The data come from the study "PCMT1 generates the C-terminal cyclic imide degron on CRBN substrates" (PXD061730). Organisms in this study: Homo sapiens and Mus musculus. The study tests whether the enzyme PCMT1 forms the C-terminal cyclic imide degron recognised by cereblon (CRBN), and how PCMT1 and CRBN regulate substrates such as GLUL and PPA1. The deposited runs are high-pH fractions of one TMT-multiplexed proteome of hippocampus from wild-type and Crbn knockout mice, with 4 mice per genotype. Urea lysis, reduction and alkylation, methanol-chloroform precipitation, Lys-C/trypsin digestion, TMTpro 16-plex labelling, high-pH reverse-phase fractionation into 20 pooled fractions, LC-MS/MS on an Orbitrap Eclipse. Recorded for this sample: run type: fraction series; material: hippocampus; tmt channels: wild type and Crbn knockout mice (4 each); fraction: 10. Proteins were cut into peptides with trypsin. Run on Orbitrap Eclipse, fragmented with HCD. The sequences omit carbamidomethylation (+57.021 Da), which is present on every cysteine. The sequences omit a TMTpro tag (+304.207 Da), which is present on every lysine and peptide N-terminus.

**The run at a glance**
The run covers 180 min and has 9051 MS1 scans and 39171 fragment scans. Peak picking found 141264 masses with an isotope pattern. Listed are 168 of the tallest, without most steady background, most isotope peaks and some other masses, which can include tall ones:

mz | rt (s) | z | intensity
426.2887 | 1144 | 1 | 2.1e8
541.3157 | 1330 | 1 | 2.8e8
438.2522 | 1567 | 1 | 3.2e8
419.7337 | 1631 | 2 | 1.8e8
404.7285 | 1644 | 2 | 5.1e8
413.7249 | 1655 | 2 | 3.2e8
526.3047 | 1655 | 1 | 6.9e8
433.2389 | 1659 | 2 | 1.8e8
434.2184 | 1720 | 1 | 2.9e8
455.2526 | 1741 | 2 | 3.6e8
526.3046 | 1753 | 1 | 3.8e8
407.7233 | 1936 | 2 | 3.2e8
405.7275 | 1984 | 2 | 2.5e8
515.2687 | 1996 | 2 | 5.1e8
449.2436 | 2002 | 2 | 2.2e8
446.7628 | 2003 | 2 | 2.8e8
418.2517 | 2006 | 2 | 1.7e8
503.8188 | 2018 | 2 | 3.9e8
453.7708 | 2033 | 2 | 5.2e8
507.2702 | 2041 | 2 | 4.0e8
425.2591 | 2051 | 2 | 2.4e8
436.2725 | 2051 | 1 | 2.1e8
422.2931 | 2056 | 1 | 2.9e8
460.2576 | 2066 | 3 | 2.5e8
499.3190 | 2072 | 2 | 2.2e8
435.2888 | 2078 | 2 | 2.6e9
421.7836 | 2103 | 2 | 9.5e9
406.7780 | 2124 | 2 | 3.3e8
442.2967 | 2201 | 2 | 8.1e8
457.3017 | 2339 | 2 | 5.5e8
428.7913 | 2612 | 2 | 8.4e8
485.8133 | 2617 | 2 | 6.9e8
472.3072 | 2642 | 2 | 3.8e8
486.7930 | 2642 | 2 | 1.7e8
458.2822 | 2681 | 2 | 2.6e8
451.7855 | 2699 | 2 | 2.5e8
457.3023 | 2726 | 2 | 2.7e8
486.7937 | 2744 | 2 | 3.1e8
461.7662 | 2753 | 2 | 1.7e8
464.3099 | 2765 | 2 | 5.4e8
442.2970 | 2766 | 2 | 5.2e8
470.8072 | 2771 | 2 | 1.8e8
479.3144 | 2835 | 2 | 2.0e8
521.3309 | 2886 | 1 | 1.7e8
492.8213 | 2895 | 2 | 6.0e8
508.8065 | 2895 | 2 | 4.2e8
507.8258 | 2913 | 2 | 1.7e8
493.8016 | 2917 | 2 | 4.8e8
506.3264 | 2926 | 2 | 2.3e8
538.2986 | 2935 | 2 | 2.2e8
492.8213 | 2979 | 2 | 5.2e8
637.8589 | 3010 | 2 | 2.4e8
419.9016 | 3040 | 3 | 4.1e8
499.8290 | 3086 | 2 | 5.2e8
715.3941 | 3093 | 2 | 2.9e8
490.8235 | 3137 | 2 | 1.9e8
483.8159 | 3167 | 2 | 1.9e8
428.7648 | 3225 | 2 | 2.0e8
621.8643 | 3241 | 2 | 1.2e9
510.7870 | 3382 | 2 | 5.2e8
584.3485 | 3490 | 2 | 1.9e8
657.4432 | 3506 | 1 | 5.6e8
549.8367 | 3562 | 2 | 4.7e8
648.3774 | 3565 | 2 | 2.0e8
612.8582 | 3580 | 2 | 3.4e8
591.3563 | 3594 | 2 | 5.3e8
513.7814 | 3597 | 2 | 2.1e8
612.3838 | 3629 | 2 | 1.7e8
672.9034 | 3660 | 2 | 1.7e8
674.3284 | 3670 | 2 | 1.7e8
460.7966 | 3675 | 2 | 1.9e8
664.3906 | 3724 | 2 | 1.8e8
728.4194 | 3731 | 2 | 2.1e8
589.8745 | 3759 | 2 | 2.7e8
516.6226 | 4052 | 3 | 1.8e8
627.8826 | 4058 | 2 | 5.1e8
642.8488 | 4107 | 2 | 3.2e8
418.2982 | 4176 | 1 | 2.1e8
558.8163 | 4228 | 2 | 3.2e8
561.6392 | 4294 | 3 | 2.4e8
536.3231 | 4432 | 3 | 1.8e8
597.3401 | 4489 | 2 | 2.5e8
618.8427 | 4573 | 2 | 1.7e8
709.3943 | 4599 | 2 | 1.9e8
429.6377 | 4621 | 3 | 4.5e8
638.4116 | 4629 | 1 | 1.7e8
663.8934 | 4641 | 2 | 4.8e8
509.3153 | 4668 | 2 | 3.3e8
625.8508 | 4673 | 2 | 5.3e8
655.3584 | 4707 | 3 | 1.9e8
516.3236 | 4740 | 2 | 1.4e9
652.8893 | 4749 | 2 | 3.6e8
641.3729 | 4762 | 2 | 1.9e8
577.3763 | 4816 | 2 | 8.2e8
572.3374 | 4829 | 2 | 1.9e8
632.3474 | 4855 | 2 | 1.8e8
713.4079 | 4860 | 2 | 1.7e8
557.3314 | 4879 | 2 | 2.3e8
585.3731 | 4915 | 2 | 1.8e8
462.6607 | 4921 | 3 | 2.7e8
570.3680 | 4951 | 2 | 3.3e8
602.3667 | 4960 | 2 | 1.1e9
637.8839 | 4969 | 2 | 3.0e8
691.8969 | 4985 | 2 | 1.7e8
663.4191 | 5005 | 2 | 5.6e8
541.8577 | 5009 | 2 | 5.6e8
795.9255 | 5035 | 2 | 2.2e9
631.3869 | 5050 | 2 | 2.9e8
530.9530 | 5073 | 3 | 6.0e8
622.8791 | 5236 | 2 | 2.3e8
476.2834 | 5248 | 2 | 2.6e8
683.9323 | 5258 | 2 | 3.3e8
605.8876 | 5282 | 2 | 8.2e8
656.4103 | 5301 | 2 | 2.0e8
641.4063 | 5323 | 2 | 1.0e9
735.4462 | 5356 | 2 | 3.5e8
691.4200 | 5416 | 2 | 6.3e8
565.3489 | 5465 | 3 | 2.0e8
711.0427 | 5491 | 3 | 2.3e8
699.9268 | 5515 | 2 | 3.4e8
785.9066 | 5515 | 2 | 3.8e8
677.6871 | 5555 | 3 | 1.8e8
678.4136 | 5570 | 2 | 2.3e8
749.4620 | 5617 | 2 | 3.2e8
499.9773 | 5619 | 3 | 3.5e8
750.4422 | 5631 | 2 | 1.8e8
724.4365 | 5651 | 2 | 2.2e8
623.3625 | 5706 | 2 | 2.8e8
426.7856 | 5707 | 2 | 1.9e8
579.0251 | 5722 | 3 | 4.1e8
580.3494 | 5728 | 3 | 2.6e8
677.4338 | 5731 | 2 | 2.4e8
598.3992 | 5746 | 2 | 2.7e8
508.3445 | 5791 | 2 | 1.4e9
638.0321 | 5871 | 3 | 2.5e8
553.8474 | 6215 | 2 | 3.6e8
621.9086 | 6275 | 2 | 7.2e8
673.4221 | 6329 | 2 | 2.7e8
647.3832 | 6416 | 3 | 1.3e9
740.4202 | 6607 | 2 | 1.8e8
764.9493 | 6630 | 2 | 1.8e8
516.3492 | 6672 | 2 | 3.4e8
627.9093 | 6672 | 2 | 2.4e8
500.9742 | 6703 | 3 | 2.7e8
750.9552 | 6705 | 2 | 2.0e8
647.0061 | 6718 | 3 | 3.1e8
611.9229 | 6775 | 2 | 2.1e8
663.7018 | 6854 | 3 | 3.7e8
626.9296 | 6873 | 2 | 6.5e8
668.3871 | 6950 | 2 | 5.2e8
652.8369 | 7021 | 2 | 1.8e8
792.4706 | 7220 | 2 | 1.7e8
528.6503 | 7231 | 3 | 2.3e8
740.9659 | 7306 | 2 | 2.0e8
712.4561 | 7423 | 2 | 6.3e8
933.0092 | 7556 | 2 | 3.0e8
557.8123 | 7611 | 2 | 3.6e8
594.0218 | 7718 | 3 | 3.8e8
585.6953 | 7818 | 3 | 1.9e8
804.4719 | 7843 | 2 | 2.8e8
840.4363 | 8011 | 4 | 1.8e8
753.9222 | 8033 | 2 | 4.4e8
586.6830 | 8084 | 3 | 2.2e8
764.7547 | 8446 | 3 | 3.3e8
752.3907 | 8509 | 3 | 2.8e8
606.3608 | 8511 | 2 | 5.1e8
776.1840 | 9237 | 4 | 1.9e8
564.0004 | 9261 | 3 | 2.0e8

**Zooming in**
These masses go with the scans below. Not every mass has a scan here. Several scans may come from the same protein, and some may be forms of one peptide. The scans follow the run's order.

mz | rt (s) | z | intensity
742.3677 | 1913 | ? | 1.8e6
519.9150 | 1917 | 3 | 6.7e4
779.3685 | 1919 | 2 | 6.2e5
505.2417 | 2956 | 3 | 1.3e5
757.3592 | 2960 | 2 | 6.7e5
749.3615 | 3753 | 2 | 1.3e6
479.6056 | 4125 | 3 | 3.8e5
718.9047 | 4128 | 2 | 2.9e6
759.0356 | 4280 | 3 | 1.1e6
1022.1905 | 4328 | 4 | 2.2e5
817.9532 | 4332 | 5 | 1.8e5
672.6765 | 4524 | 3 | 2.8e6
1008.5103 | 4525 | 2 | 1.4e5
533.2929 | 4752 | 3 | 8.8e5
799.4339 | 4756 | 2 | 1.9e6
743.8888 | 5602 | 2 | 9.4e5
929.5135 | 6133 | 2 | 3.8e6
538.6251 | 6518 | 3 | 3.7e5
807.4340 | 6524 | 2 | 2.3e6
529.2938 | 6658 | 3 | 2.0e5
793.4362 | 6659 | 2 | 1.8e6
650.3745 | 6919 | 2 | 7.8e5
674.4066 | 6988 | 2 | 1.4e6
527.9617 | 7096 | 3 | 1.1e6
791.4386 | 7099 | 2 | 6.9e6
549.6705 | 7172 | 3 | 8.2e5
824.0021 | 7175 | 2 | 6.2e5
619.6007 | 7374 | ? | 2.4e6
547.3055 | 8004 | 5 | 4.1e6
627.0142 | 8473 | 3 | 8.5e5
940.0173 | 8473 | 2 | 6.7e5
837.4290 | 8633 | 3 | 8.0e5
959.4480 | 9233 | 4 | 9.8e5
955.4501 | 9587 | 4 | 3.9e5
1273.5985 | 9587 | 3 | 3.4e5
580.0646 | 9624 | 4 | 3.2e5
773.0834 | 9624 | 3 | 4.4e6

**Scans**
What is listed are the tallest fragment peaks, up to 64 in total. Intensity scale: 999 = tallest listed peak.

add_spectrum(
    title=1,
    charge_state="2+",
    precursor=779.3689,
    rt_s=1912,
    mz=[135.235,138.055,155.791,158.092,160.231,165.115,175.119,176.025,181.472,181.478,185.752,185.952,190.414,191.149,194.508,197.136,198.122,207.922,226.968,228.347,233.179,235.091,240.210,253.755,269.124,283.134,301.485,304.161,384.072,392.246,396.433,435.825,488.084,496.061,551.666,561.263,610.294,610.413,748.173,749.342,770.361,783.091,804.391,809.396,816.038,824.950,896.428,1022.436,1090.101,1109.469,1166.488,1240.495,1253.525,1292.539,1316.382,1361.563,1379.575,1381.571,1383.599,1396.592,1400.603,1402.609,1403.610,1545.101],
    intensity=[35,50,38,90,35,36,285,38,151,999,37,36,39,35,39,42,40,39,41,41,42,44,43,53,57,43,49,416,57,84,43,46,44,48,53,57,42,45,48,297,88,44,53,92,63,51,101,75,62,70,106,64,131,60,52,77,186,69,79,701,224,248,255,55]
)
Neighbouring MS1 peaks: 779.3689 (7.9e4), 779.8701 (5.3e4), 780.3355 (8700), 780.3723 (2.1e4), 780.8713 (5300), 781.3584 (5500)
ID: SGSGSESTGAEER, confident
Source protein: E3 ubiquitin-protein ligase TRIP12 (Trip12, G5E870)
Labelled peaks:
- 304.161: y2
- 749.342: y7
- 175.119: y1
- 1166.488: y12
- 896.428: b7
- 809.396: b6
- 158.092: y1-NH3
- 770.361: precursor-H2O(2+)
- 392.246: b1
- 1022.436: y10
- 1109.469: y11
- 561.263: y5

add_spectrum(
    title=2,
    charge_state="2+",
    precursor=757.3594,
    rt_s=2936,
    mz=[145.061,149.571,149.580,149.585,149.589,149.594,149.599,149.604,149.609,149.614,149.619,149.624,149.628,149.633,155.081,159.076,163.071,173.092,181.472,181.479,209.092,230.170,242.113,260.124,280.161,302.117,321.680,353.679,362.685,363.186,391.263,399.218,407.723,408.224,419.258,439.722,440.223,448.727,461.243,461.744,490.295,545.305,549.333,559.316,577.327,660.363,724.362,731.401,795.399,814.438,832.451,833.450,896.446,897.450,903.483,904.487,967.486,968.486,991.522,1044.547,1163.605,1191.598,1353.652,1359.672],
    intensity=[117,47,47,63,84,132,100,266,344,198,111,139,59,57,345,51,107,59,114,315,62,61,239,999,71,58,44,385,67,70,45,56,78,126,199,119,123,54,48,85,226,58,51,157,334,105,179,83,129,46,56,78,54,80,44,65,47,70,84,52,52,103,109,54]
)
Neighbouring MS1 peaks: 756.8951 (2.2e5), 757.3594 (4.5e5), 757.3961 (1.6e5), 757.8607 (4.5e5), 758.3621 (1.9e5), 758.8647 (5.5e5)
ID: NASM(ox)ATASAEPGS, confident
Source protein: 5'-deoxynucleotidase HDDC2 (Hddc2, Q3SXD3)
Labelled peaks:
- 260.124: y3
- 577.327: b3
- 242.113: y3-H2O
- 490.295: b2
- 419.258: b1
- 724.362: b4
- 559.316: b3-H2O
- 795.399: b5
- 145.061: y2-H2O
- 163.071: y2
- 660.363: b4-CH4SO
- 731.401: b5-CH4SO
- 832.451: b6-CH4SO
- 896.446: b6
- 549.333: a3
- 967.486: b7
- 391.263: a1
- 903.483: b7-CH4SO

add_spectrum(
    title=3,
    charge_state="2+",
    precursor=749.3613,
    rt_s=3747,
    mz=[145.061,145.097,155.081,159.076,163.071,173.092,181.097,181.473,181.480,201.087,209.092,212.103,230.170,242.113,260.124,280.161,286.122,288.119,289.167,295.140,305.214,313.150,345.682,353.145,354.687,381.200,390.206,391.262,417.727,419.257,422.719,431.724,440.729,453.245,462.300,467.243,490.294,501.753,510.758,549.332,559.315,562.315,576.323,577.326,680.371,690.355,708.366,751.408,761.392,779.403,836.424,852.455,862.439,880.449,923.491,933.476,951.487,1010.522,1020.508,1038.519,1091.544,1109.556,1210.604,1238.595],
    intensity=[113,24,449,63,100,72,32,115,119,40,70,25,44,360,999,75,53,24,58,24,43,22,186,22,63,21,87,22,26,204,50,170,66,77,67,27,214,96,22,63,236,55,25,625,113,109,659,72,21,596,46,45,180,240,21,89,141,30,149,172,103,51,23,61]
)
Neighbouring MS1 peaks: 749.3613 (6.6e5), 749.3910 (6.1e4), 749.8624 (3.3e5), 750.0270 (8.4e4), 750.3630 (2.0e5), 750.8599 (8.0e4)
Relative to scan 2, this peptide measures about 16.00 Da lighter. Shared peaks include scan 2's b1, b2, b3, y2 and y3. Shifted by that mass: scan 2's b4 to 708.366, b5 to 779.403, b6 to 880.449, b7 to 951.487.
ID: NASMATASAEPGS, confident
Source protein: 5'-deoxynucleotidase HDDC2 (Hddc2, Q3SXD3)
Labelled peaks:
- 260.124: y3
- 708.366: b4
- 577.326: b3
- 779.403: b5
- 155.081: PG internal
- 242.113: y3-H2O
- 880.449: b6
- 559.315: b3-H2O
- 490.294: b2
- 419.257: b1
- 862.439: b6-H2O
- 1038.519: b8
- 1020.508: b8-H2O
- 951.487: b7
- 680.371: a4
- 145.061: y2-H2O
- 690.355: b4-H2O
- 1091.544: b9-H2O
- 163.071: y2
- 933.476: b7-H2O
- 751.408: a5
- 173.092: AT internal
- 462.300: a2
- 159.076: AS internal
- 549.332: a3
- 1238.595: b10
- 1109.556: b9
- 852.455: a6
- 305.214: tag ion
- 201.087: AE internal
- 1010.522: a8
- 145.097: AT-CO internal
- 288.119: SAE internal
- 1210.604: a10
- 391.262: a1
- 923.491: a7
- 761.392: b5-H2O

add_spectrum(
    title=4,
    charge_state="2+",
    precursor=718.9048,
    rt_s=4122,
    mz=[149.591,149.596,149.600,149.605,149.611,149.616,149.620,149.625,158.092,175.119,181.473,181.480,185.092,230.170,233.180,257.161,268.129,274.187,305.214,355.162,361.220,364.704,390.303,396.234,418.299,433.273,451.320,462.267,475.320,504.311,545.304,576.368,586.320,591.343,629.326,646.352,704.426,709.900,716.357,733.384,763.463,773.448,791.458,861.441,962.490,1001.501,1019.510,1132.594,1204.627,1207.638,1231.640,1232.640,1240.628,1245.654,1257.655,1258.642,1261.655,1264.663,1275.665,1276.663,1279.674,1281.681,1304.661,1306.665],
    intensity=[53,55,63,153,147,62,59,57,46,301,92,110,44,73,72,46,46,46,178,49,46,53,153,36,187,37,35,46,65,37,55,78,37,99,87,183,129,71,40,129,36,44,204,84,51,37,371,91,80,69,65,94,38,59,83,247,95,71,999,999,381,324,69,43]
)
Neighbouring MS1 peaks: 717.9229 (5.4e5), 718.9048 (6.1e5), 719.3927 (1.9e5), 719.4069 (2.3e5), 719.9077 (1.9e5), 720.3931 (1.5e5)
ID: LGTQSPSTSVR, confident
Source protein: Kinase (Itpkb, B2RXC2)
Labelled peaks:
- 1019.510: y10
- 175.119: y1
- 791.458: b5
- 418.299: b1
- 646.352: y6
- 305.214: tag ion
- 390.303: a1
- 704.426: b4
- 733.384: y7
- 629.326: y6-NH3
- 861.441: y8
- 576.368: b3
- 709.900: precursor-H2O(2+)
- 475.320: b2
- 1245.654: b10-NH3
- 962.490: y9
- 462.267: y4
- 158.092: y1-NH3
- 257.161: y2-NH3
- 361.220: y3
- 274.187: y2
- 773.448: b5-H2O
- 716.357: y7-NH3
- 1001.501: y10-H2O
- 763.463: a5

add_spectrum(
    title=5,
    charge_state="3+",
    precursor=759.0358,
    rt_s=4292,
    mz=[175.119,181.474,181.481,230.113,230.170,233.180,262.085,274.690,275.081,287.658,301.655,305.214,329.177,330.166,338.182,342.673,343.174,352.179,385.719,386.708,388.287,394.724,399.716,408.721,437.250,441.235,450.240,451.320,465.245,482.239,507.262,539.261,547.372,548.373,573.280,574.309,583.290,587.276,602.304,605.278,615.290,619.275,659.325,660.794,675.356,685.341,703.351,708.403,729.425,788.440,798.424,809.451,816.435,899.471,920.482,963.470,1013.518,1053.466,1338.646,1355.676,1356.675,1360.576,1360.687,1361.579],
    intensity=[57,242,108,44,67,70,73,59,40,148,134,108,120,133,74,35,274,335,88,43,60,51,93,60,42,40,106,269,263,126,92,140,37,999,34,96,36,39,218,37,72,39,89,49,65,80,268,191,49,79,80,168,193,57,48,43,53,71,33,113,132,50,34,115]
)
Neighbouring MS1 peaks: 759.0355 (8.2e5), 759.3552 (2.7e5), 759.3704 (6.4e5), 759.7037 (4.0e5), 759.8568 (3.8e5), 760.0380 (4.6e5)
ID: CHTIM(ox)NCTQTCPK, confident
Source protein: Succinate dehydrogenase [ubiquinone] iron-sulfur subunit, mitochondrial (Sdhb, Q9CQA3)
Labelled peaks:
- 548.373: y2
- 352.179: b3(2+)
- 343.174: b3-H2O(2+)
- 451.320: y1
- 703.351: b3
- 465.245: b1
- 602.304: b2
- 816.435: b4
- 708.403: y3
- 809.451: y4
- 539.261: b6(2+)
- 301.655: b2(2+)
- 482.239: b5(2+)
- 305.214: tag ion
- 574.309: a2
- 399.716: b4-H2O(2+)
- 685.341: b3-H2O
- 798.424: b4-H2O
- 788.440: a4
- 262.085: M(ox)N internal
- 675.356: a3
- 408.721: b4(2+)
- 274.690: y2(2+)
- 899.471: b5-CH4SO
- 1013.518: b6-CH4SO
- 660.794: b8-H2O(2+)
- 920.482: y5-NH3
- 230.113: TQ internal
- 963.470: b5
- 437.250: a1
- 275.081: NC internal
- 619.275: b7(2+)

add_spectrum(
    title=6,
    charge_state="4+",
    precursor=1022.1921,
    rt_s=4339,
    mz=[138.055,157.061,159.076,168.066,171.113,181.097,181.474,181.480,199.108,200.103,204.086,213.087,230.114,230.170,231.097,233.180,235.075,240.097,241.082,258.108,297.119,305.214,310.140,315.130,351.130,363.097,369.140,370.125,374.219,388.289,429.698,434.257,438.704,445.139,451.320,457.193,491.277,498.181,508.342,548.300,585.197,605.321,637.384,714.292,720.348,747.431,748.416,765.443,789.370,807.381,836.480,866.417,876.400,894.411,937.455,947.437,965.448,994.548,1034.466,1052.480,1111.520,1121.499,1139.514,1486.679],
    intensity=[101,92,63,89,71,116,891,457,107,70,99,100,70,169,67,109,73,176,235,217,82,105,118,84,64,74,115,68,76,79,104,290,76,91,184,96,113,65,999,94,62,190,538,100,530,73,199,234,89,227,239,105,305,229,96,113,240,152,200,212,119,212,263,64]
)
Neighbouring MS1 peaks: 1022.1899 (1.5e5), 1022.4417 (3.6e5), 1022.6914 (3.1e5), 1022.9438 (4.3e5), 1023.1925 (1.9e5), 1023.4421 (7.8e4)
ID: EGGGDSSASSPTEEEQEQGEM(ox)SACSDEGTAQEGK, fairly confident
Source protein: MARCKS-related protein (Marcksl1, P28667)
Labelled peaks:
- 508.342: y2
- 637.384: y3
- 720.348: b5
- 876.400: b7-H2O
- 434.257: b1
- 1139.514: b10
- 965.448: b8
- 836.480: y5
- 765.443: y4
- 894.411: b7
- 807.381: b6
- 258.108: EQ internal
- 1121.499: b10-H2O
- 1052.480: b9
- 1034.466: b9-H2O
- 748.416: y4-NH3
- 605.321: b4
- 451.320: y1
- 240.097: EQ-H2O internal
- 994.548: y7
- 1111.520: a10
- 181.097: PT-H2O internal
- 491.277: b2
- 947.437: b8-H2O
- 199.108: PT internal
- 866.417: a7
- 305.214: tag ion
- 714.292: PTEEEQ internal
- 213.087: TE-H2O internal
- 937.455: a8
- 457.193: PTEE internal
- 548.300: b3
- 789.370: b6-H2O
- 315.130: EQG internal
- 297.119: EQG-H2O internal
- 374.219: y4-H2O(2+)
- 363.097: CSD internal
- 235.075: M(ox)S internal
- 747.431: y4-H2O
- 171.113: PT-CO internal
- 230.114: GTA internal
- 200.103: AQ internal
- 231.097: TE internal
- 159.076: SA internal

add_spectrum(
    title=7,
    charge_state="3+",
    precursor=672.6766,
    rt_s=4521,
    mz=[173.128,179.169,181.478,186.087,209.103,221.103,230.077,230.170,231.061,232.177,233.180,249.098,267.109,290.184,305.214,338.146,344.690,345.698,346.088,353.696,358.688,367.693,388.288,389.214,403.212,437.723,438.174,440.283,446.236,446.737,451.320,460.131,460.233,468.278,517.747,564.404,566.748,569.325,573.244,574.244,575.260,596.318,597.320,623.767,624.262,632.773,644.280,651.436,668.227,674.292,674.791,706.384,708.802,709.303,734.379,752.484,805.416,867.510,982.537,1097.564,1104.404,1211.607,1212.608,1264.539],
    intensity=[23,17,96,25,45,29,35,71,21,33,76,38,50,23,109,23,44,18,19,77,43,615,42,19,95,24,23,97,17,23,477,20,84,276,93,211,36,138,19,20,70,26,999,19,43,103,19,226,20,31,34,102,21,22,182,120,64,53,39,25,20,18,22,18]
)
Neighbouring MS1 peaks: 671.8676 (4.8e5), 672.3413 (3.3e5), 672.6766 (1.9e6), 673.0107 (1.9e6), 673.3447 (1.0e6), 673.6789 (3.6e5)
ID: YEHANDDDTSLK, confident
Source protein: Pyridoxal-dependent decarboxylase domain-containing protein 1 (Pdxdc1, Q99K01)
Labelled peaks:
- 597.320: b2
- 367.693: b3(2+)
- 451.320: y1
- 468.278: b1
- 651.436: y3
- 564.404: y2
- 734.379: b3
- 569.325: a2
- 752.484: y4
- 305.214: tag ion
- 632.773: b8(2+)
- 706.384: a3
- 440.283: a1
- 403.212: b4(2+)
- 517.747: b6(2+)
- 460.233: b5(2+)
- 575.260: b7(2+)
- 805.416: b4
- 867.510: y5
- 267.109: EH internal
- 209.103: HA internal
- 624.262: b8-NH3(2+)
- 358.688: b3-H2O(2+)
- 982.537: y6
- 249.098: EH-H2O internal
- 566.748: b7-NH3(2+)
- 230.077: ND internal
- 674.791: b9-H2O(2+) isotope
- 674.292: b9-H2O(2+)
- 186.087: AN internal
- 1097.564: y7
- 338.146: EHA internal
- 438.174: HAND internal
- 1212.608: y8 isotope
- 231.061: DD internal
- 460.131: NDDD internal
- 623.767: b8-H2O(2+)
- 346.088: DDD internal
- 1264.539: b8
- 1211.607: y8

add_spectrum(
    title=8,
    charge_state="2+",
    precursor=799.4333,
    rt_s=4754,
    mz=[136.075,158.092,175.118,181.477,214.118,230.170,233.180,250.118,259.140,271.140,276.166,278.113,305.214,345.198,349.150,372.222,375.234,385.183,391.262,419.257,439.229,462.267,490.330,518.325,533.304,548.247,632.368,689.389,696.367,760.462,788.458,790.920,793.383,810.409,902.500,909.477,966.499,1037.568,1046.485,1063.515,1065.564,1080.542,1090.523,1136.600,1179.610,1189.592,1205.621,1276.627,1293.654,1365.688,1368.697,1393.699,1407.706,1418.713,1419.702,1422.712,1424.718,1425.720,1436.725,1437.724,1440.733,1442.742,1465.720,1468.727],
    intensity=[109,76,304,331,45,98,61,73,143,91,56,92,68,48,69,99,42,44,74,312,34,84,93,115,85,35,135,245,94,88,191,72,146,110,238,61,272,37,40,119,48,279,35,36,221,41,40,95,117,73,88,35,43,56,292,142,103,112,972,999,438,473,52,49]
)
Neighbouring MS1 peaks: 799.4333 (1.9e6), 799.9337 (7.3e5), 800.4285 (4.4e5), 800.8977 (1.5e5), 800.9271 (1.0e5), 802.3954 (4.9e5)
ID: NVNGVNYASVTR, confident
Source protein: Cathepsin Z (Ctsz, Q9WUU7)
Labelled peaks:
- 419.257: b1
- 175.118: y1
- 1080.542: y10
- 966.499: y9
- 689.389: b4
- 902.500: b6
- 1179.610: y11
- 788.458: b5
- 793.383: y7-NH3
- 259.140: y2-NH3
- 632.368: b3
- 1063.515: y10-NH3
- 518.325: b2
- 810.409: y7
- 136.075: Imm-Y
- 696.367: y6
- 490.330: a2
- 278.113: NY internal
- 271.140: VNG internal
- 760.462: a5
- 533.304: y5
- 462.267: y4
- 158.092: y1-NH3
- 391.262: a1
- 250.118: NY-CO internal
- 790.920: precursor-NH3(2+)
- 349.150: NYA internal
- 305.214: tag ion
- 909.477: y8
- 276.166: y2
- 1065.564: b7
- 214.118: VN internal
- 385.183: NGVN internal
- 375.234: y3
- 1205.621: b9-H2O
- 1037.568: a7
- 1136.600: b8

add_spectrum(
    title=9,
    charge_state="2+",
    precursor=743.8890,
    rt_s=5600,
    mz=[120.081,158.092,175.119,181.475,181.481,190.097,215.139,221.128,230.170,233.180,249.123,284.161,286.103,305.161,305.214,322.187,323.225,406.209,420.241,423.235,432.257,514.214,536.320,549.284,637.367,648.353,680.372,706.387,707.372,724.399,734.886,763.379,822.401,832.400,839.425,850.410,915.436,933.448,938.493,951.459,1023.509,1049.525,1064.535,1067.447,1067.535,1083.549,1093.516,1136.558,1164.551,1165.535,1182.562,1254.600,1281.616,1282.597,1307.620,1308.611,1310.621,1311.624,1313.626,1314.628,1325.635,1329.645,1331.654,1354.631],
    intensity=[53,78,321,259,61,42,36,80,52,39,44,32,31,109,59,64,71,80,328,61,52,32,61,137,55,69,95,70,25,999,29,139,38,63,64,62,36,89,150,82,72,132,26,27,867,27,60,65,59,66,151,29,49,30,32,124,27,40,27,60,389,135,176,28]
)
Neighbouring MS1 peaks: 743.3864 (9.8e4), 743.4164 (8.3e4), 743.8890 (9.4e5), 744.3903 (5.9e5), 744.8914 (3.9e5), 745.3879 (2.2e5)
ID: N(deam)EVDSTLTFR, confident
Source protein: Succinate dehydrogenase [ubiquinone] iron-sulfur subunit, mitochondrial (Sdhb, Q9CQA3)
Labelled peaks:
- 724.399: y6
- 1067.535: y9
- 420.241: b1
- 175.119: y1
- 938.493: y8
- 763.379: b4
- 549.284: b2
- 1049.525: y9-H2O
- 305.161: y2-NH3
- 933.448: b6-H2O
- 951.459: b6
- 406.209: y3-NH3
- 221.128: TF-CO internal
- 158.092: y1-NH3
- 706.387: y6-H2O
- 648.353: b3
- 322.187: y2
- 839.425: y7
- 832.400: b5-H2O
- 850.410: b5
- 423.235: y3
- 536.320: y4
- 305.214: tag ion
- 637.367: y5
- 120.081: Imm-F
- 249.123: TF internal
- 822.401: y7-NH3
- 215.139: TL internal
- 734.886: precursor-H2O(2+)
- 1064.535: b7
- 707.372: y6-NH3

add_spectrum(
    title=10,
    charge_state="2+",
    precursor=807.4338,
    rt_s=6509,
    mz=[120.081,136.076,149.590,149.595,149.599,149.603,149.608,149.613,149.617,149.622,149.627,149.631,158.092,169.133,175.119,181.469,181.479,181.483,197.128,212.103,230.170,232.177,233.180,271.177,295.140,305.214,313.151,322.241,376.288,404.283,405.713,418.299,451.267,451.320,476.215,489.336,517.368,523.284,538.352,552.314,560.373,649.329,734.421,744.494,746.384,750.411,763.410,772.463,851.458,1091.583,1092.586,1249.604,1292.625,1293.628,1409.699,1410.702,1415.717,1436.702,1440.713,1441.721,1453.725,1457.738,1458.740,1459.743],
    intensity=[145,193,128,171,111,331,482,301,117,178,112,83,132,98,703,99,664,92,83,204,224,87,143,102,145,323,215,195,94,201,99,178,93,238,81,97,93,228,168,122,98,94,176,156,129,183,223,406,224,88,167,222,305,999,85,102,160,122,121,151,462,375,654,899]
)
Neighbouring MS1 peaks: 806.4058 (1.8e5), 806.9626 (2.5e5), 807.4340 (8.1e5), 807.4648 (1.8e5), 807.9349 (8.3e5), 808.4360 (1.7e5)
ID: W(diox)LNTPNTYLR, fairly confident
Source protein: Beta-adducin (Add2, Q9QYB8)
Labelled peaks:
- 175.119: y1
- 305.214: tag ion
- 523.284: b1
- 851.458: b4
- 763.410: y6
- 136.076: Imm-Y
- 750.411: b3
- 158.092: y1-NH3
- 746.384: y6-NH3
- 552.314: y4
- 271.177: y2-NH3
- 649.329: y5-NH3
- 451.267: y3
- 1091.583: y9

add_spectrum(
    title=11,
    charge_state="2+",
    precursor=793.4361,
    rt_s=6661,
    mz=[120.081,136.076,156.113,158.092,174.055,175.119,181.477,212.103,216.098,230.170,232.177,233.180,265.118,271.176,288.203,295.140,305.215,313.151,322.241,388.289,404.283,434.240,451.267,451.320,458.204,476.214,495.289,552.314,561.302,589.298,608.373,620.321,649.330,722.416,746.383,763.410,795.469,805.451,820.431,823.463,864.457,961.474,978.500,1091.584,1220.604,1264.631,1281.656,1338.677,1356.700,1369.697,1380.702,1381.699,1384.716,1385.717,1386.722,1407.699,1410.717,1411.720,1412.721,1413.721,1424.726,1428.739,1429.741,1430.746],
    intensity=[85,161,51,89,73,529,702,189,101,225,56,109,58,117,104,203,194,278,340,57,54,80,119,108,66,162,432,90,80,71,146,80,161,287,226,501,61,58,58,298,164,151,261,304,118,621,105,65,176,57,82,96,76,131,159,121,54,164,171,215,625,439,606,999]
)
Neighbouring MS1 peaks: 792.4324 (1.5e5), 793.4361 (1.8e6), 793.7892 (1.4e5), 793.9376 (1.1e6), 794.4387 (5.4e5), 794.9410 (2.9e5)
Compared with scan 10, this peptide measures about 28.00 Da lighter. The peaks in common include that scan's y1, y3, y4, y6 and y9. Shifted by that mass: that scan's b1 to 495.289, b3 to 722.416, b4 to 823.463.
ID: W(kyn)LNTPNTYLR, fairly confident
Source protein: Beta-adducin (Add2, Q9QYB8)
Labelled peaks:
- 175.119: y1
- 763.410: y6
- 495.289: b1
- 1091.584: y9
- 823.463: b4
- 722.416: b3
- 313.151: NTP internal
- 978.500: y8
- 746.383: y6-NH3
- 295.140: NTP-H2O internal
- 305.215: tag ion
- 864.457: y7
- 476.214: PNTY internal
- 649.330: y5-NH3
- 136.076: Imm-Y
- 961.474: y8-NH3
- 608.373: b2
- 451.267: y3
- 271.176: y2-NH3
- 288.203: y2
- 552.314: y4
- 158.092: y1-NH3
- 434.240: y3-NH3
- 589.298: PNTYL internal
- 795.469: a4
- 805.451: b4-H2O

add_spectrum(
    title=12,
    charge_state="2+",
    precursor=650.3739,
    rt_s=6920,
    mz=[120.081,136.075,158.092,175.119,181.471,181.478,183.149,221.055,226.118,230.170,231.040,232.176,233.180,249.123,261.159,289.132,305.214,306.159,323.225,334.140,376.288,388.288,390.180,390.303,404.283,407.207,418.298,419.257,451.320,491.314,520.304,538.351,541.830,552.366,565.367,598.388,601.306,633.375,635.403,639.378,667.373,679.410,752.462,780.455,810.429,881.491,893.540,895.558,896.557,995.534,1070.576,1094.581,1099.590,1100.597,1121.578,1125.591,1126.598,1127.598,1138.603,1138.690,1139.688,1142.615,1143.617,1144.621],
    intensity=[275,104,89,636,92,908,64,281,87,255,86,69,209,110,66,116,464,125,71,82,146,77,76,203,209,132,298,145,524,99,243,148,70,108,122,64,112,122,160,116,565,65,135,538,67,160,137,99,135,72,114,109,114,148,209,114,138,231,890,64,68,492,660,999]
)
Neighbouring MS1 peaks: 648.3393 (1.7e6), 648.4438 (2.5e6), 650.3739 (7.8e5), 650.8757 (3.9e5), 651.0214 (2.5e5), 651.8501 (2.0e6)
ID: NTFLLTMR, confident
Source protein: Adenylate cyclase type 3 (Adcy3, Q8VHH7)
Labelled peaks:
- 175.119: y1
- 667.373: b3
- 780.455: b4
- 305.214: tag ion
- 120.081: Imm-F
- 520.304: b2
- 881.491: y7
- 419.257: b1
- 893.540: b5
- 752.462: a4
- 407.207: y3
- 306.159: y2
- 633.375: y5
- 289.132: y2-NH3
- 639.378: a3
- 158.092: y1-NH3
- 390.180: y3-NH3

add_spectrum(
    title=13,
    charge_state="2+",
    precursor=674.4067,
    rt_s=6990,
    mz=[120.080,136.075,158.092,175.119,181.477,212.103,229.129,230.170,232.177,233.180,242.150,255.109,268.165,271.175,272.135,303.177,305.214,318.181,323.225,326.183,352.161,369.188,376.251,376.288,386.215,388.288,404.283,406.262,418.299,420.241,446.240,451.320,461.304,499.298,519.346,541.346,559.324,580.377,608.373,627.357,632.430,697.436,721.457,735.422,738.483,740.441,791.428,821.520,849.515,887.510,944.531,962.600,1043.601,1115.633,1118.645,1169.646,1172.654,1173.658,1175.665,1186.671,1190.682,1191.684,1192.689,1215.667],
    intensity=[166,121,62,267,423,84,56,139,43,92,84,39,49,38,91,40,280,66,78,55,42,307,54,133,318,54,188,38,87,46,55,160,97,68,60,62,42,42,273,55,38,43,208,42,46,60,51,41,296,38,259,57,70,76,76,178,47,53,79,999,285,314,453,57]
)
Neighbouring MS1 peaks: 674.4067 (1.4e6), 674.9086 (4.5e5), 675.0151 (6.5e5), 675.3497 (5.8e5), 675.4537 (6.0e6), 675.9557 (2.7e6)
ID: VGFLQIPNR, confident
Source protein: NFX1-type zinc finger-containing protein 1 (Znfx1, Q8R151)
Labelled peaks:
- 386.215: y3
- 369.188: y3-NH3
- 849.515: b5
- 305.214: tag ion
- 608.373: b3
- 175.119: y1
- 944.531: y8
- 721.457: b4
- 404.283: b1
- 120.080: Imm-F
- 376.288: a1
- 461.304: b2
- 272.135: y2-NH3
- 499.298: y4
- 318.181: GFL internal
- 158.092: y1-NH3
- 740.441: y6
- 962.600: b6
- 446.240: GFLQ internal
- 627.357: y5
- 580.377: a3
- 821.520: a5
- 887.510: y7

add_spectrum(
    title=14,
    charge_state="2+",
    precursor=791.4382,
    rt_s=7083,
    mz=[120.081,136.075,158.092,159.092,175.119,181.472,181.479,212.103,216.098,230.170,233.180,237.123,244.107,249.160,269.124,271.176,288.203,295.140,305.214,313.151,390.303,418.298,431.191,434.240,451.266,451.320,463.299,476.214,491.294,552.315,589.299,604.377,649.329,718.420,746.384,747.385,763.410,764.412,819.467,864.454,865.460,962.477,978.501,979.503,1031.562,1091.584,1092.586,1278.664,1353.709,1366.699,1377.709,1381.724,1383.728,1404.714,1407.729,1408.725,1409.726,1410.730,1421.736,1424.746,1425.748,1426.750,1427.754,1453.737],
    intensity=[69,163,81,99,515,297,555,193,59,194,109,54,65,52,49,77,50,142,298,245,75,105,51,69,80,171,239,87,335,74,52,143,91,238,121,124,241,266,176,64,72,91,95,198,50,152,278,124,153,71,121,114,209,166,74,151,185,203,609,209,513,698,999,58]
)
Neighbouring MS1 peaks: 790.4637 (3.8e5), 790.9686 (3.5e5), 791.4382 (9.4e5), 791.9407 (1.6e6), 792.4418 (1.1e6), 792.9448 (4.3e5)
Relative to scan 11, this peptide measures about 4.00 Da lighter. Shared peaks include that scan's y1, y2, y3, y4, y6, y7, y8 and y9. Moved by the same mass: that scan's b1 to 491.294, b2 to 604.377, b3 to 718.420, b4 to 819.467.
ID: WLNTPNTYLR, confident
Source protein: Beta-adducin (Add2, Q9QYB8)
Labelled peaks:
- 175.119: y1
- 491.294: b1
- 305.214: tag ion
- 313.151: NTP internal
- 763.410: y6
- 463.299: a1
- 718.420: b3
- 819.467: b4
- 136.075: Imm-Y
- 1091.584: y9
- 604.377: b2
- 295.140: NTP-H2O internal
- 746.384: y6-NH3
- 159.092: Imm-W
- 978.501: y8
- 649.329: y5-NH3
- 476.214: PNTY internal
- 158.092: y1-NH3
- 451.266: y3
- 271.176: y2-NH3
- 552.315: y4
- 434.240: y3-NH3
- 864.454: y7
- 589.299: PNTYL internal
- 288.203: y2

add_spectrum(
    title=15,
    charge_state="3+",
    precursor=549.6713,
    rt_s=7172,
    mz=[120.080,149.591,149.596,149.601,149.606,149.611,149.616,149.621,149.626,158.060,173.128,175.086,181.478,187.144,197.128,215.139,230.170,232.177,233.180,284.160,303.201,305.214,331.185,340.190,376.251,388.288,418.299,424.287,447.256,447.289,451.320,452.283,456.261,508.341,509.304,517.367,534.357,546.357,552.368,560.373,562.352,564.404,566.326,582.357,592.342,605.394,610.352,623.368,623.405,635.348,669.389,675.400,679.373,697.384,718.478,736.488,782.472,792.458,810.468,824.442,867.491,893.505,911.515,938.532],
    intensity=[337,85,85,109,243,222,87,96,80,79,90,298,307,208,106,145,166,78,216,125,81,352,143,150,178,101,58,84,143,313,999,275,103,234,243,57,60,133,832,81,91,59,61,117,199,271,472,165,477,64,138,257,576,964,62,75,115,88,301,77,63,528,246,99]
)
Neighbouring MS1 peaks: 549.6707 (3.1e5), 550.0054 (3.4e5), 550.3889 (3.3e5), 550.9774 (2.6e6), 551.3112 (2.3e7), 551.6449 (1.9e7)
ID: FGTSLTLATK, confident
Source protein: Kinase (Itpkb, B2RXC2)
Labelled peaks:
- 451.320: y1
- 697.384: b4
- 552.368: y2
- 679.373: b4-H2O
- 893.505: b6-H2O
- 623.405: y3
- 610.352: b3
- 305.214: tag ion
- 120.080: Imm-F
- 810.468: b5
- 452.283: b1
- 605.394: y3-H2O
- 911.515: b6
- 509.304: b2
- 187.144: LT-CO internal
- 592.342: b3-H2O
- 215.139: LT internal
- 669.389: a4
- 582.357: a3
- 782.472: a5
- 197.128: LT-H2O internal
- 792.458: b5-H2O
- 424.287: a1
- 303.201: y3-H2O(2+)
- 736.488: y4
- 718.478: y4-H2O
- 534.357: y2-H2O

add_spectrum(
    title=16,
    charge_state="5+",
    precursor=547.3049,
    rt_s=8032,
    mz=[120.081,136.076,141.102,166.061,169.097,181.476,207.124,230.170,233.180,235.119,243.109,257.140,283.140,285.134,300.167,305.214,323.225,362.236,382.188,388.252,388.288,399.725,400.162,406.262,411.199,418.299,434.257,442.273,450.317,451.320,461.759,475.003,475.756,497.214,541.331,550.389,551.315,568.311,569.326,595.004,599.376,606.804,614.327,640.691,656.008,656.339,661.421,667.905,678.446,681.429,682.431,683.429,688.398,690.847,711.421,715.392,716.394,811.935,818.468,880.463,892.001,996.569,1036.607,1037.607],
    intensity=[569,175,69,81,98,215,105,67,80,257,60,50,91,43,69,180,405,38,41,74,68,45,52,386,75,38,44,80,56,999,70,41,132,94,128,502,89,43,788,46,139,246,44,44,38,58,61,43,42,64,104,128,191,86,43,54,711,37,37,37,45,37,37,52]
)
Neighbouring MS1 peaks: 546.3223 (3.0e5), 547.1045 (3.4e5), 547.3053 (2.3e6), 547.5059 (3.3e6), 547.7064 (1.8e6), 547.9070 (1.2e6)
ID: unknown

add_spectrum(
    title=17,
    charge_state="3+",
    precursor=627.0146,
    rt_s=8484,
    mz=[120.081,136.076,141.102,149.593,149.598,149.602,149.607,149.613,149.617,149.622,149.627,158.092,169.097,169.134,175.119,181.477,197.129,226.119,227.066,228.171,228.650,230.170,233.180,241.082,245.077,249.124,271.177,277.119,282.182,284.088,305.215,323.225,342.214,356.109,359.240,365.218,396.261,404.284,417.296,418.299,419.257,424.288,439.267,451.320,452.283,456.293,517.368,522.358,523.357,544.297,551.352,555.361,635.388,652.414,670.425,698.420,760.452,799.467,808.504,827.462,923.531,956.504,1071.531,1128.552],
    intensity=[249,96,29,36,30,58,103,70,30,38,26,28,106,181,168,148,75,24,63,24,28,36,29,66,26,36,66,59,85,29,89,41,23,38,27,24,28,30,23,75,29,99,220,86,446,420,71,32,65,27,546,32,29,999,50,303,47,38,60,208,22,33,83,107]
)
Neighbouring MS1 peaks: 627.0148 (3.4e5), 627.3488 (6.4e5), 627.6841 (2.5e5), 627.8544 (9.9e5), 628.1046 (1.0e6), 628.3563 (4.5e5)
ID: FVFEEDGVPVPALR, confident
Source protein: Beta-adducin (Add2, Q9QYB8)
Labelled peaks:
- 652.414: y6
- 551.352: b2
- 452.283: b1
- 456.293: y4
- 698.420: b3
- 120.081: Imm-F
- 439.267: y4-NH3
- 827.462: b4
- 169.134: VP-CO internal
- 175.119: y1
- 1128.552: b7
- 169.097: PA internal
- 424.288: a1
- 305.215: tag ion
- 282.182: PAL internal
- 1071.531: b6
- 197.129: VP internal
- 271.177: y2-NH3
- 523.357: a2
- 227.066: ED-H2O internal
- 808.504: y8
- 277.119: FE internal
- 670.425: a3
- 799.467: a4
- 249.124: FE-CO internal
- 956.504: b5
- 555.361: y5
- 635.388: y6-NH3
- 141.102: PA-CO internal
- 158.092: y1-NH3
- 228.650: y4(2+)
- 359.240: y3
- 245.077: ED internal
- 365.218: PVPA internal
- 342.214: y3-NH3
- 923.531: y9

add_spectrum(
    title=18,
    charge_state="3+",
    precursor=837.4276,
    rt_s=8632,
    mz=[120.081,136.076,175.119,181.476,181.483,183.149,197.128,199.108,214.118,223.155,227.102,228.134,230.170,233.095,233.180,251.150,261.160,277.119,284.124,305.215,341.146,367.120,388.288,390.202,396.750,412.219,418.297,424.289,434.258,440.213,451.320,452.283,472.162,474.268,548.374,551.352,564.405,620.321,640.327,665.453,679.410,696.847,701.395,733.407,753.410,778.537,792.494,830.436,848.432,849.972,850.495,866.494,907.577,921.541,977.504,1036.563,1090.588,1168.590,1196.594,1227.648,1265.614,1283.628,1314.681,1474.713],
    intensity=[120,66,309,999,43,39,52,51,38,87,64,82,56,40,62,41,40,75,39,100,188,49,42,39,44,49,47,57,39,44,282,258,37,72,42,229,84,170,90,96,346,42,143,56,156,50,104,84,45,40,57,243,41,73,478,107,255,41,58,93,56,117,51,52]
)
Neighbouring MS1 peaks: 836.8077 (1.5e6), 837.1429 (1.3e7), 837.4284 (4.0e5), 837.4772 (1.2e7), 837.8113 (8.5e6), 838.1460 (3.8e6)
ID: FVQLEDCSHIFEVQALDR, confident
Source protein: NFX1-type zinc finger-containing protein 1 (Znfx1, Q8R151)
Labelled peaks:
- 977.504: y8
- 679.410: b3
- 175.119: y1
- 452.283: b1
- 1090.588: y9
- 551.352: b2
- 701.395: y6
- 120.081: Imm-F
- 1283.628: b8
- 1036.563: b6
- 792.494: b4
- 305.215: tag ion
- 1227.648: y10
- 223.155: HI-CO internal
- 830.436: y7
- 228.134: VQ internal
- 277.119: FE internal
- 921.541: b5
- 474.268: y4
- 1196.594: b7
- 424.289: a1
- 1265.614: b8-H2O
- 1474.713: y12
- 1314.681: y11
- 251.150: HI internal
- 1168.590: b17(2+)
- 261.160: IF internal
- 390.202: IFE internal

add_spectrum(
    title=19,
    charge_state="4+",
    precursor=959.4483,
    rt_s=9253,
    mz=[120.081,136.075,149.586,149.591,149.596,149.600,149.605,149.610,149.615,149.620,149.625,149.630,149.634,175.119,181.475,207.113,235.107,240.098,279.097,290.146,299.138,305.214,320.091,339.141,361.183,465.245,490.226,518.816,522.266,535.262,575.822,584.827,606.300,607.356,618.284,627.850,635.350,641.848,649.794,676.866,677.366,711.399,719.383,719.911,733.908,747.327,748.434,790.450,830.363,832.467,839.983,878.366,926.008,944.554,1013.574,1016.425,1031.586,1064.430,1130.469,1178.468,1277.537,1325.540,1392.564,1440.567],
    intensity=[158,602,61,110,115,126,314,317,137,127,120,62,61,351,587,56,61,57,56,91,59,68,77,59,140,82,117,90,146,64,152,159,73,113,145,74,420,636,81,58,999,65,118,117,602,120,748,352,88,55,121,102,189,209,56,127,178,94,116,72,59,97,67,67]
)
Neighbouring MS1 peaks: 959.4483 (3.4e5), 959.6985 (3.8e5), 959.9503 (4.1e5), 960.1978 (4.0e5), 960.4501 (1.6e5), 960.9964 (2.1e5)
ID: CGLLPVSHNALLVGDM(ox)AYYDFNGEMEQEADR, confident
Source protein: Beta-adducin (Add2, Q9QYB8)
Labelled peaks:
- 677.366: b10(2+)
- 748.434: b4
- 641.848: b9(2+)
- 136.075: Imm-Y
- 733.908: b11(2+)
- 635.350: b3
- 790.450: b12(2+)
- 175.119: y1
- 944.554: b6
- 926.008: b15(2+)
- 1031.586: b7
- 584.827: b8(2+)
- 120.081: Imm-F
- 575.822: b8-H2O(2+)
- 522.266: b2
- 618.284: y5
- 361.183: y3
- 839.983: b13(2+)
- 747.327: y6
- 490.226: y4
- 607.356: a3
- 878.366: y7
- 1325.540: y11
- 1064.430: y9
- 290.146: y2
- 465.245: b1
- 320.091: GDM(ox) internal
- 606.300: PVSHNA internal
- 1178.468: y10
- 305.214: tag ion
- 1440.567: y12
- 535.262: PVSHN internal
- 235.107: AY internal
- 339.141: SHN internal
- 279.097: YD internal
- 207.113: AY-CO internal
- 1013.574: b7-H2O

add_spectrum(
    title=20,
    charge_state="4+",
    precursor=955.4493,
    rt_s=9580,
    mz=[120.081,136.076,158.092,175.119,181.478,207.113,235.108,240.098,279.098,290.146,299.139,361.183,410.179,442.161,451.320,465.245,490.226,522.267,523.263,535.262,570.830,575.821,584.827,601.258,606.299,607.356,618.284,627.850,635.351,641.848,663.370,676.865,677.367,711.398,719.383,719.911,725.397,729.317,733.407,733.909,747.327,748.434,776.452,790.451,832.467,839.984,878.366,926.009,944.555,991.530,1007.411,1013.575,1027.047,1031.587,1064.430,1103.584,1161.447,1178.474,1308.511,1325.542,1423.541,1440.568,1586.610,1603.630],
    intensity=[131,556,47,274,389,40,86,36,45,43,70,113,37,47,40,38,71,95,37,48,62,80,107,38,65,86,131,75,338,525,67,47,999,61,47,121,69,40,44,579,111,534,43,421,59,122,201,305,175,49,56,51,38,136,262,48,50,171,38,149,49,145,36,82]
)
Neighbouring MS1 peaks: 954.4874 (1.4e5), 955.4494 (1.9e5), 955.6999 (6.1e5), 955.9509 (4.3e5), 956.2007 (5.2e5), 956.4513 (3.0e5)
Against scan 19, this peptide measures about 16.00 Da lighter. Recurring here: scan 19's y4, y5, y6, y7, y9, y10, y11 and y12.
ID: CGLLPVSHNALLVGDMAYYDFNGEMEQEADR, confident
Source protein: Beta-adducin (Add2, Q9QYB8)
Labelled peaks:
- 677.367: b10(2+)
- 733.909: b11(2+)
- 136.076: Imm-Y
- 748.434: b4
- 641.848: b9(2+)
- 790.451: b12(2+)
- 635.351: b3
- 926.009: b15(2+)
- 175.119: y1
- 1064.430: y9
- 878.366: y7
- 944.555: b6
- 1178.474: y10
- 1325.542: y11
- 1440.568: y12
- 1031.587: b7
- 120.081: Imm-F
- 618.284: y5
- 839.984: b13(2+)
- 361.183: y3
- 747.327: y6
- 584.827: b8(2+)
- 522.267: b2
- 235.108: AY internal
- 607.356: a3
- 1603.630: y13
- 575.821: b8-H2O(2+)
- 490.226: y4
- 725.397: b11-NH3(2+)
- 606.299: PVSHNA internal
- 1007.411: y8
- 1013.575: b7-H2O
- 1161.447: y10-NH3
- 991.530: b16(2+)
- 1423.541: y12-NH3
- 535.262: PVSHN internal
- 158.092: y1-NH3
- 442.161: YYD internal
- 279.098: YD internal
- 290.146: y2
- 207.113: AY-CO internal
- 729.317: y6-H2O
- 601.258: y5-NH3
- 465.245: b1
- 1027.047: b17(2+)
- 1308.511: y11-NH3
- 410.179: SHNA internal
- 1586.610: y13-NH3

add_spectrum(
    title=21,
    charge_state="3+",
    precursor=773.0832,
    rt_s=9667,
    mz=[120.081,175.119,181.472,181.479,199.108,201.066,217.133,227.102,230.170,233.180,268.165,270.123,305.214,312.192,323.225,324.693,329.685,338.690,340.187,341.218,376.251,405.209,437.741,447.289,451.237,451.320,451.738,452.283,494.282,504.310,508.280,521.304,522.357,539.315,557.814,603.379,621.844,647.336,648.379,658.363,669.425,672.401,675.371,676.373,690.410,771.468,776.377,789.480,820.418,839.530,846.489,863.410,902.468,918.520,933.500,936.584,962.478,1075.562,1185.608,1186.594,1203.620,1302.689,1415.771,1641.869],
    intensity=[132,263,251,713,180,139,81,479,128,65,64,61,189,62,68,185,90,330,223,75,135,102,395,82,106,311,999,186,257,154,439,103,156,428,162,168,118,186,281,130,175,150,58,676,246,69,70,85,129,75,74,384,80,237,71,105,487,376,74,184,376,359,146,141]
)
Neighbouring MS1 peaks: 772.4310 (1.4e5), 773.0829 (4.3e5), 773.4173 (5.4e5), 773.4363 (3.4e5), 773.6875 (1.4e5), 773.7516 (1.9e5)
ID: FSHPEIVQLVSELETER, confident
Source protein: 5'-deoxynucleotidase HDDC2 (Hddc2, Q3SXD3)
Labelled peaks:
- 451.738: b5(2+)
- 676.373: b3
- 962.478: y8
- 227.102: PE internal
- 508.280: b6(2+)
- 539.315: b2
- 863.410: y7
- 1075.562: y9
- 1203.620: y10
- 1302.689: y11
- 338.690: b3(2+)
- 648.379: a3
- 175.119: y1
- 340.187: PEI internal
- 305.214: tag ion
- 452.283: b1
- 647.336: y5
- 1186.594: y10-NH3
- 199.108: PE-CO internal
- 557.814: b7(2+)
- 1415.771: y12
- 1641.869: y14
- 120.081: Imm-F
- 658.363: b3-H2O
- 621.844: b8(2+)
- 521.304: b2-H2O
- 405.209: y3
- 329.685: b3-H2O(2+)
- 902.468: b5
- 341.218: IVQ internal
- 1185.608: y10-H2O
- 776.377: y6

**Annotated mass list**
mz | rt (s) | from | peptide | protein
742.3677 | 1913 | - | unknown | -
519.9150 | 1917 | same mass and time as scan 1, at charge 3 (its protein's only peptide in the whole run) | SGSGSESTGAEER | Trip12 (rests on one peptide)
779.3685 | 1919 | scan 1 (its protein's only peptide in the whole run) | SGSGSESTGAEER | Trip12 (rests on one peptide)
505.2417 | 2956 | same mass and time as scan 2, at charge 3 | NASM(ox)ATASAEPGS | Hddc2
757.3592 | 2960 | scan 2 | NASM(ox)ATASAEPGS | Hddc2
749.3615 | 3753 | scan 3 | NASMATASAEPGS | Hddc2
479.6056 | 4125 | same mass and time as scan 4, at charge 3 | LGTQSPSTSVR | Itpkb
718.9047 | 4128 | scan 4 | LGTQSPSTSVR | Itpkb
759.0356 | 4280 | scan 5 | CHTIM(ox)NCTQTCPK | Sdhb
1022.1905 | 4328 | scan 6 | EGGGDSSASSPTEEEQEQGEM(ox)SACSDEGTAQEGK | Marcksl1
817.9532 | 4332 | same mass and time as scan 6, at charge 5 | EGGGDSSASSPTEEEQEQGEM(ox)SACSDEGTAQEGK | Marcksl1
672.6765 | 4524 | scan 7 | YEHANDDDTSLK | Pdxdc1
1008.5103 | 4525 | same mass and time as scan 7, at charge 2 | YEHANDDDTSLK | Pdxdc1
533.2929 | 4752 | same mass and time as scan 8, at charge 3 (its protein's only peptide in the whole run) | NVNGVNYASVTR | Ctsz (rests on one peptide)
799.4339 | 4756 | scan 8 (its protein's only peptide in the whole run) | NVNGVNYASVTR | Ctsz (rests on one peptide)
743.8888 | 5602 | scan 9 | N(deam)EVDSTLTFR | Sdhb
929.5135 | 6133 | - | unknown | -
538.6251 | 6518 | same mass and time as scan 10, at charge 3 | W(diox)LNTPNTYLR | Add2
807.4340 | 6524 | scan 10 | W(diox)LNTPNTYLR | Add2
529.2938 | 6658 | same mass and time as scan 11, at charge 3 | W(kyn)LNTPNTYLR | Add2
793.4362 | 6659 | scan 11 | W(kyn)LNTPNTYLR | Add2
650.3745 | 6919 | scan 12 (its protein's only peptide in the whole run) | NTFLLTMR | Adcy3 (rests on one peptide)
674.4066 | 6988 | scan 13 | VGFLQIPNR | Znfx1
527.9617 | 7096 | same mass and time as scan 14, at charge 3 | WLNTPNTYLR | Add2
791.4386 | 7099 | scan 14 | WLNTPNTYLR | Add2
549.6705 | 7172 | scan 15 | FGTSLTLATK | Itpkb
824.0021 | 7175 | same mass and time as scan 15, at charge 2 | FGTSLTLATK | Itpkb
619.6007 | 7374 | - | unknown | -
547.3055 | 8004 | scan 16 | unknown | -
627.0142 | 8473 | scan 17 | FVFEEDGVPVPALR | Add2
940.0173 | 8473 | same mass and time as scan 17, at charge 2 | FVFEEDGVPVPALR | Add2
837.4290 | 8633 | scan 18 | FVQLEDCSHIFEVQALDR | Znfx1
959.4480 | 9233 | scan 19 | CGLLPVSHNALLVGDM(ox)AYYDFNGEMEQEADR | Add2
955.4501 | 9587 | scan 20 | CGLLPVSHNALLVGDMAYYDFNGEMEQEADR | Add2
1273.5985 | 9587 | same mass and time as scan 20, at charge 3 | CGLLPVSHNALLVGDMAYYDFNGEMEQEADR | Add2
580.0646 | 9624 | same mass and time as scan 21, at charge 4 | FSHPEIVQLVSELETER | Hddc2
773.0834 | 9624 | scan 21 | FSHPEIVQLVSELETER | Hddc2

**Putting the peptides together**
- Scans 2, 3 and 21: 2 peptides of 5'-deoxynucleotidase HDDC2 (Hddc2, Q3SXD3). These scans cover residues 170-199 of its 199 residues.
- Scans 4 and 15: 2 peptides of Kinase (Itpkb, B2RXC2). These scans cover residues 251-261 and 291-300 of its 942 residues.
- Scans 5 and 9: 2 peptides of Succinate dehydrogenase [ubiquinone] iron-sulfur subunit, mitochondrial (Sdhb, Q9CQA3). These scans cover residues 83-92 and 245-257 of its 282 residues.
- Scans 10, 11, 14, 17, 19 and 20: 3 peptides of Beta-adducin (Add2, Q9QYB8). These scans cover residues 241-271, 407-420 and 433-442 of its 725 residues.
- Scans 13 and 18: 2 peptides of NFX1-type zinc finger-containing protein 1 (Znfx1, Q8R151). These scans cover residues 1201-1209 and 1577-1594 of its 1909 residues.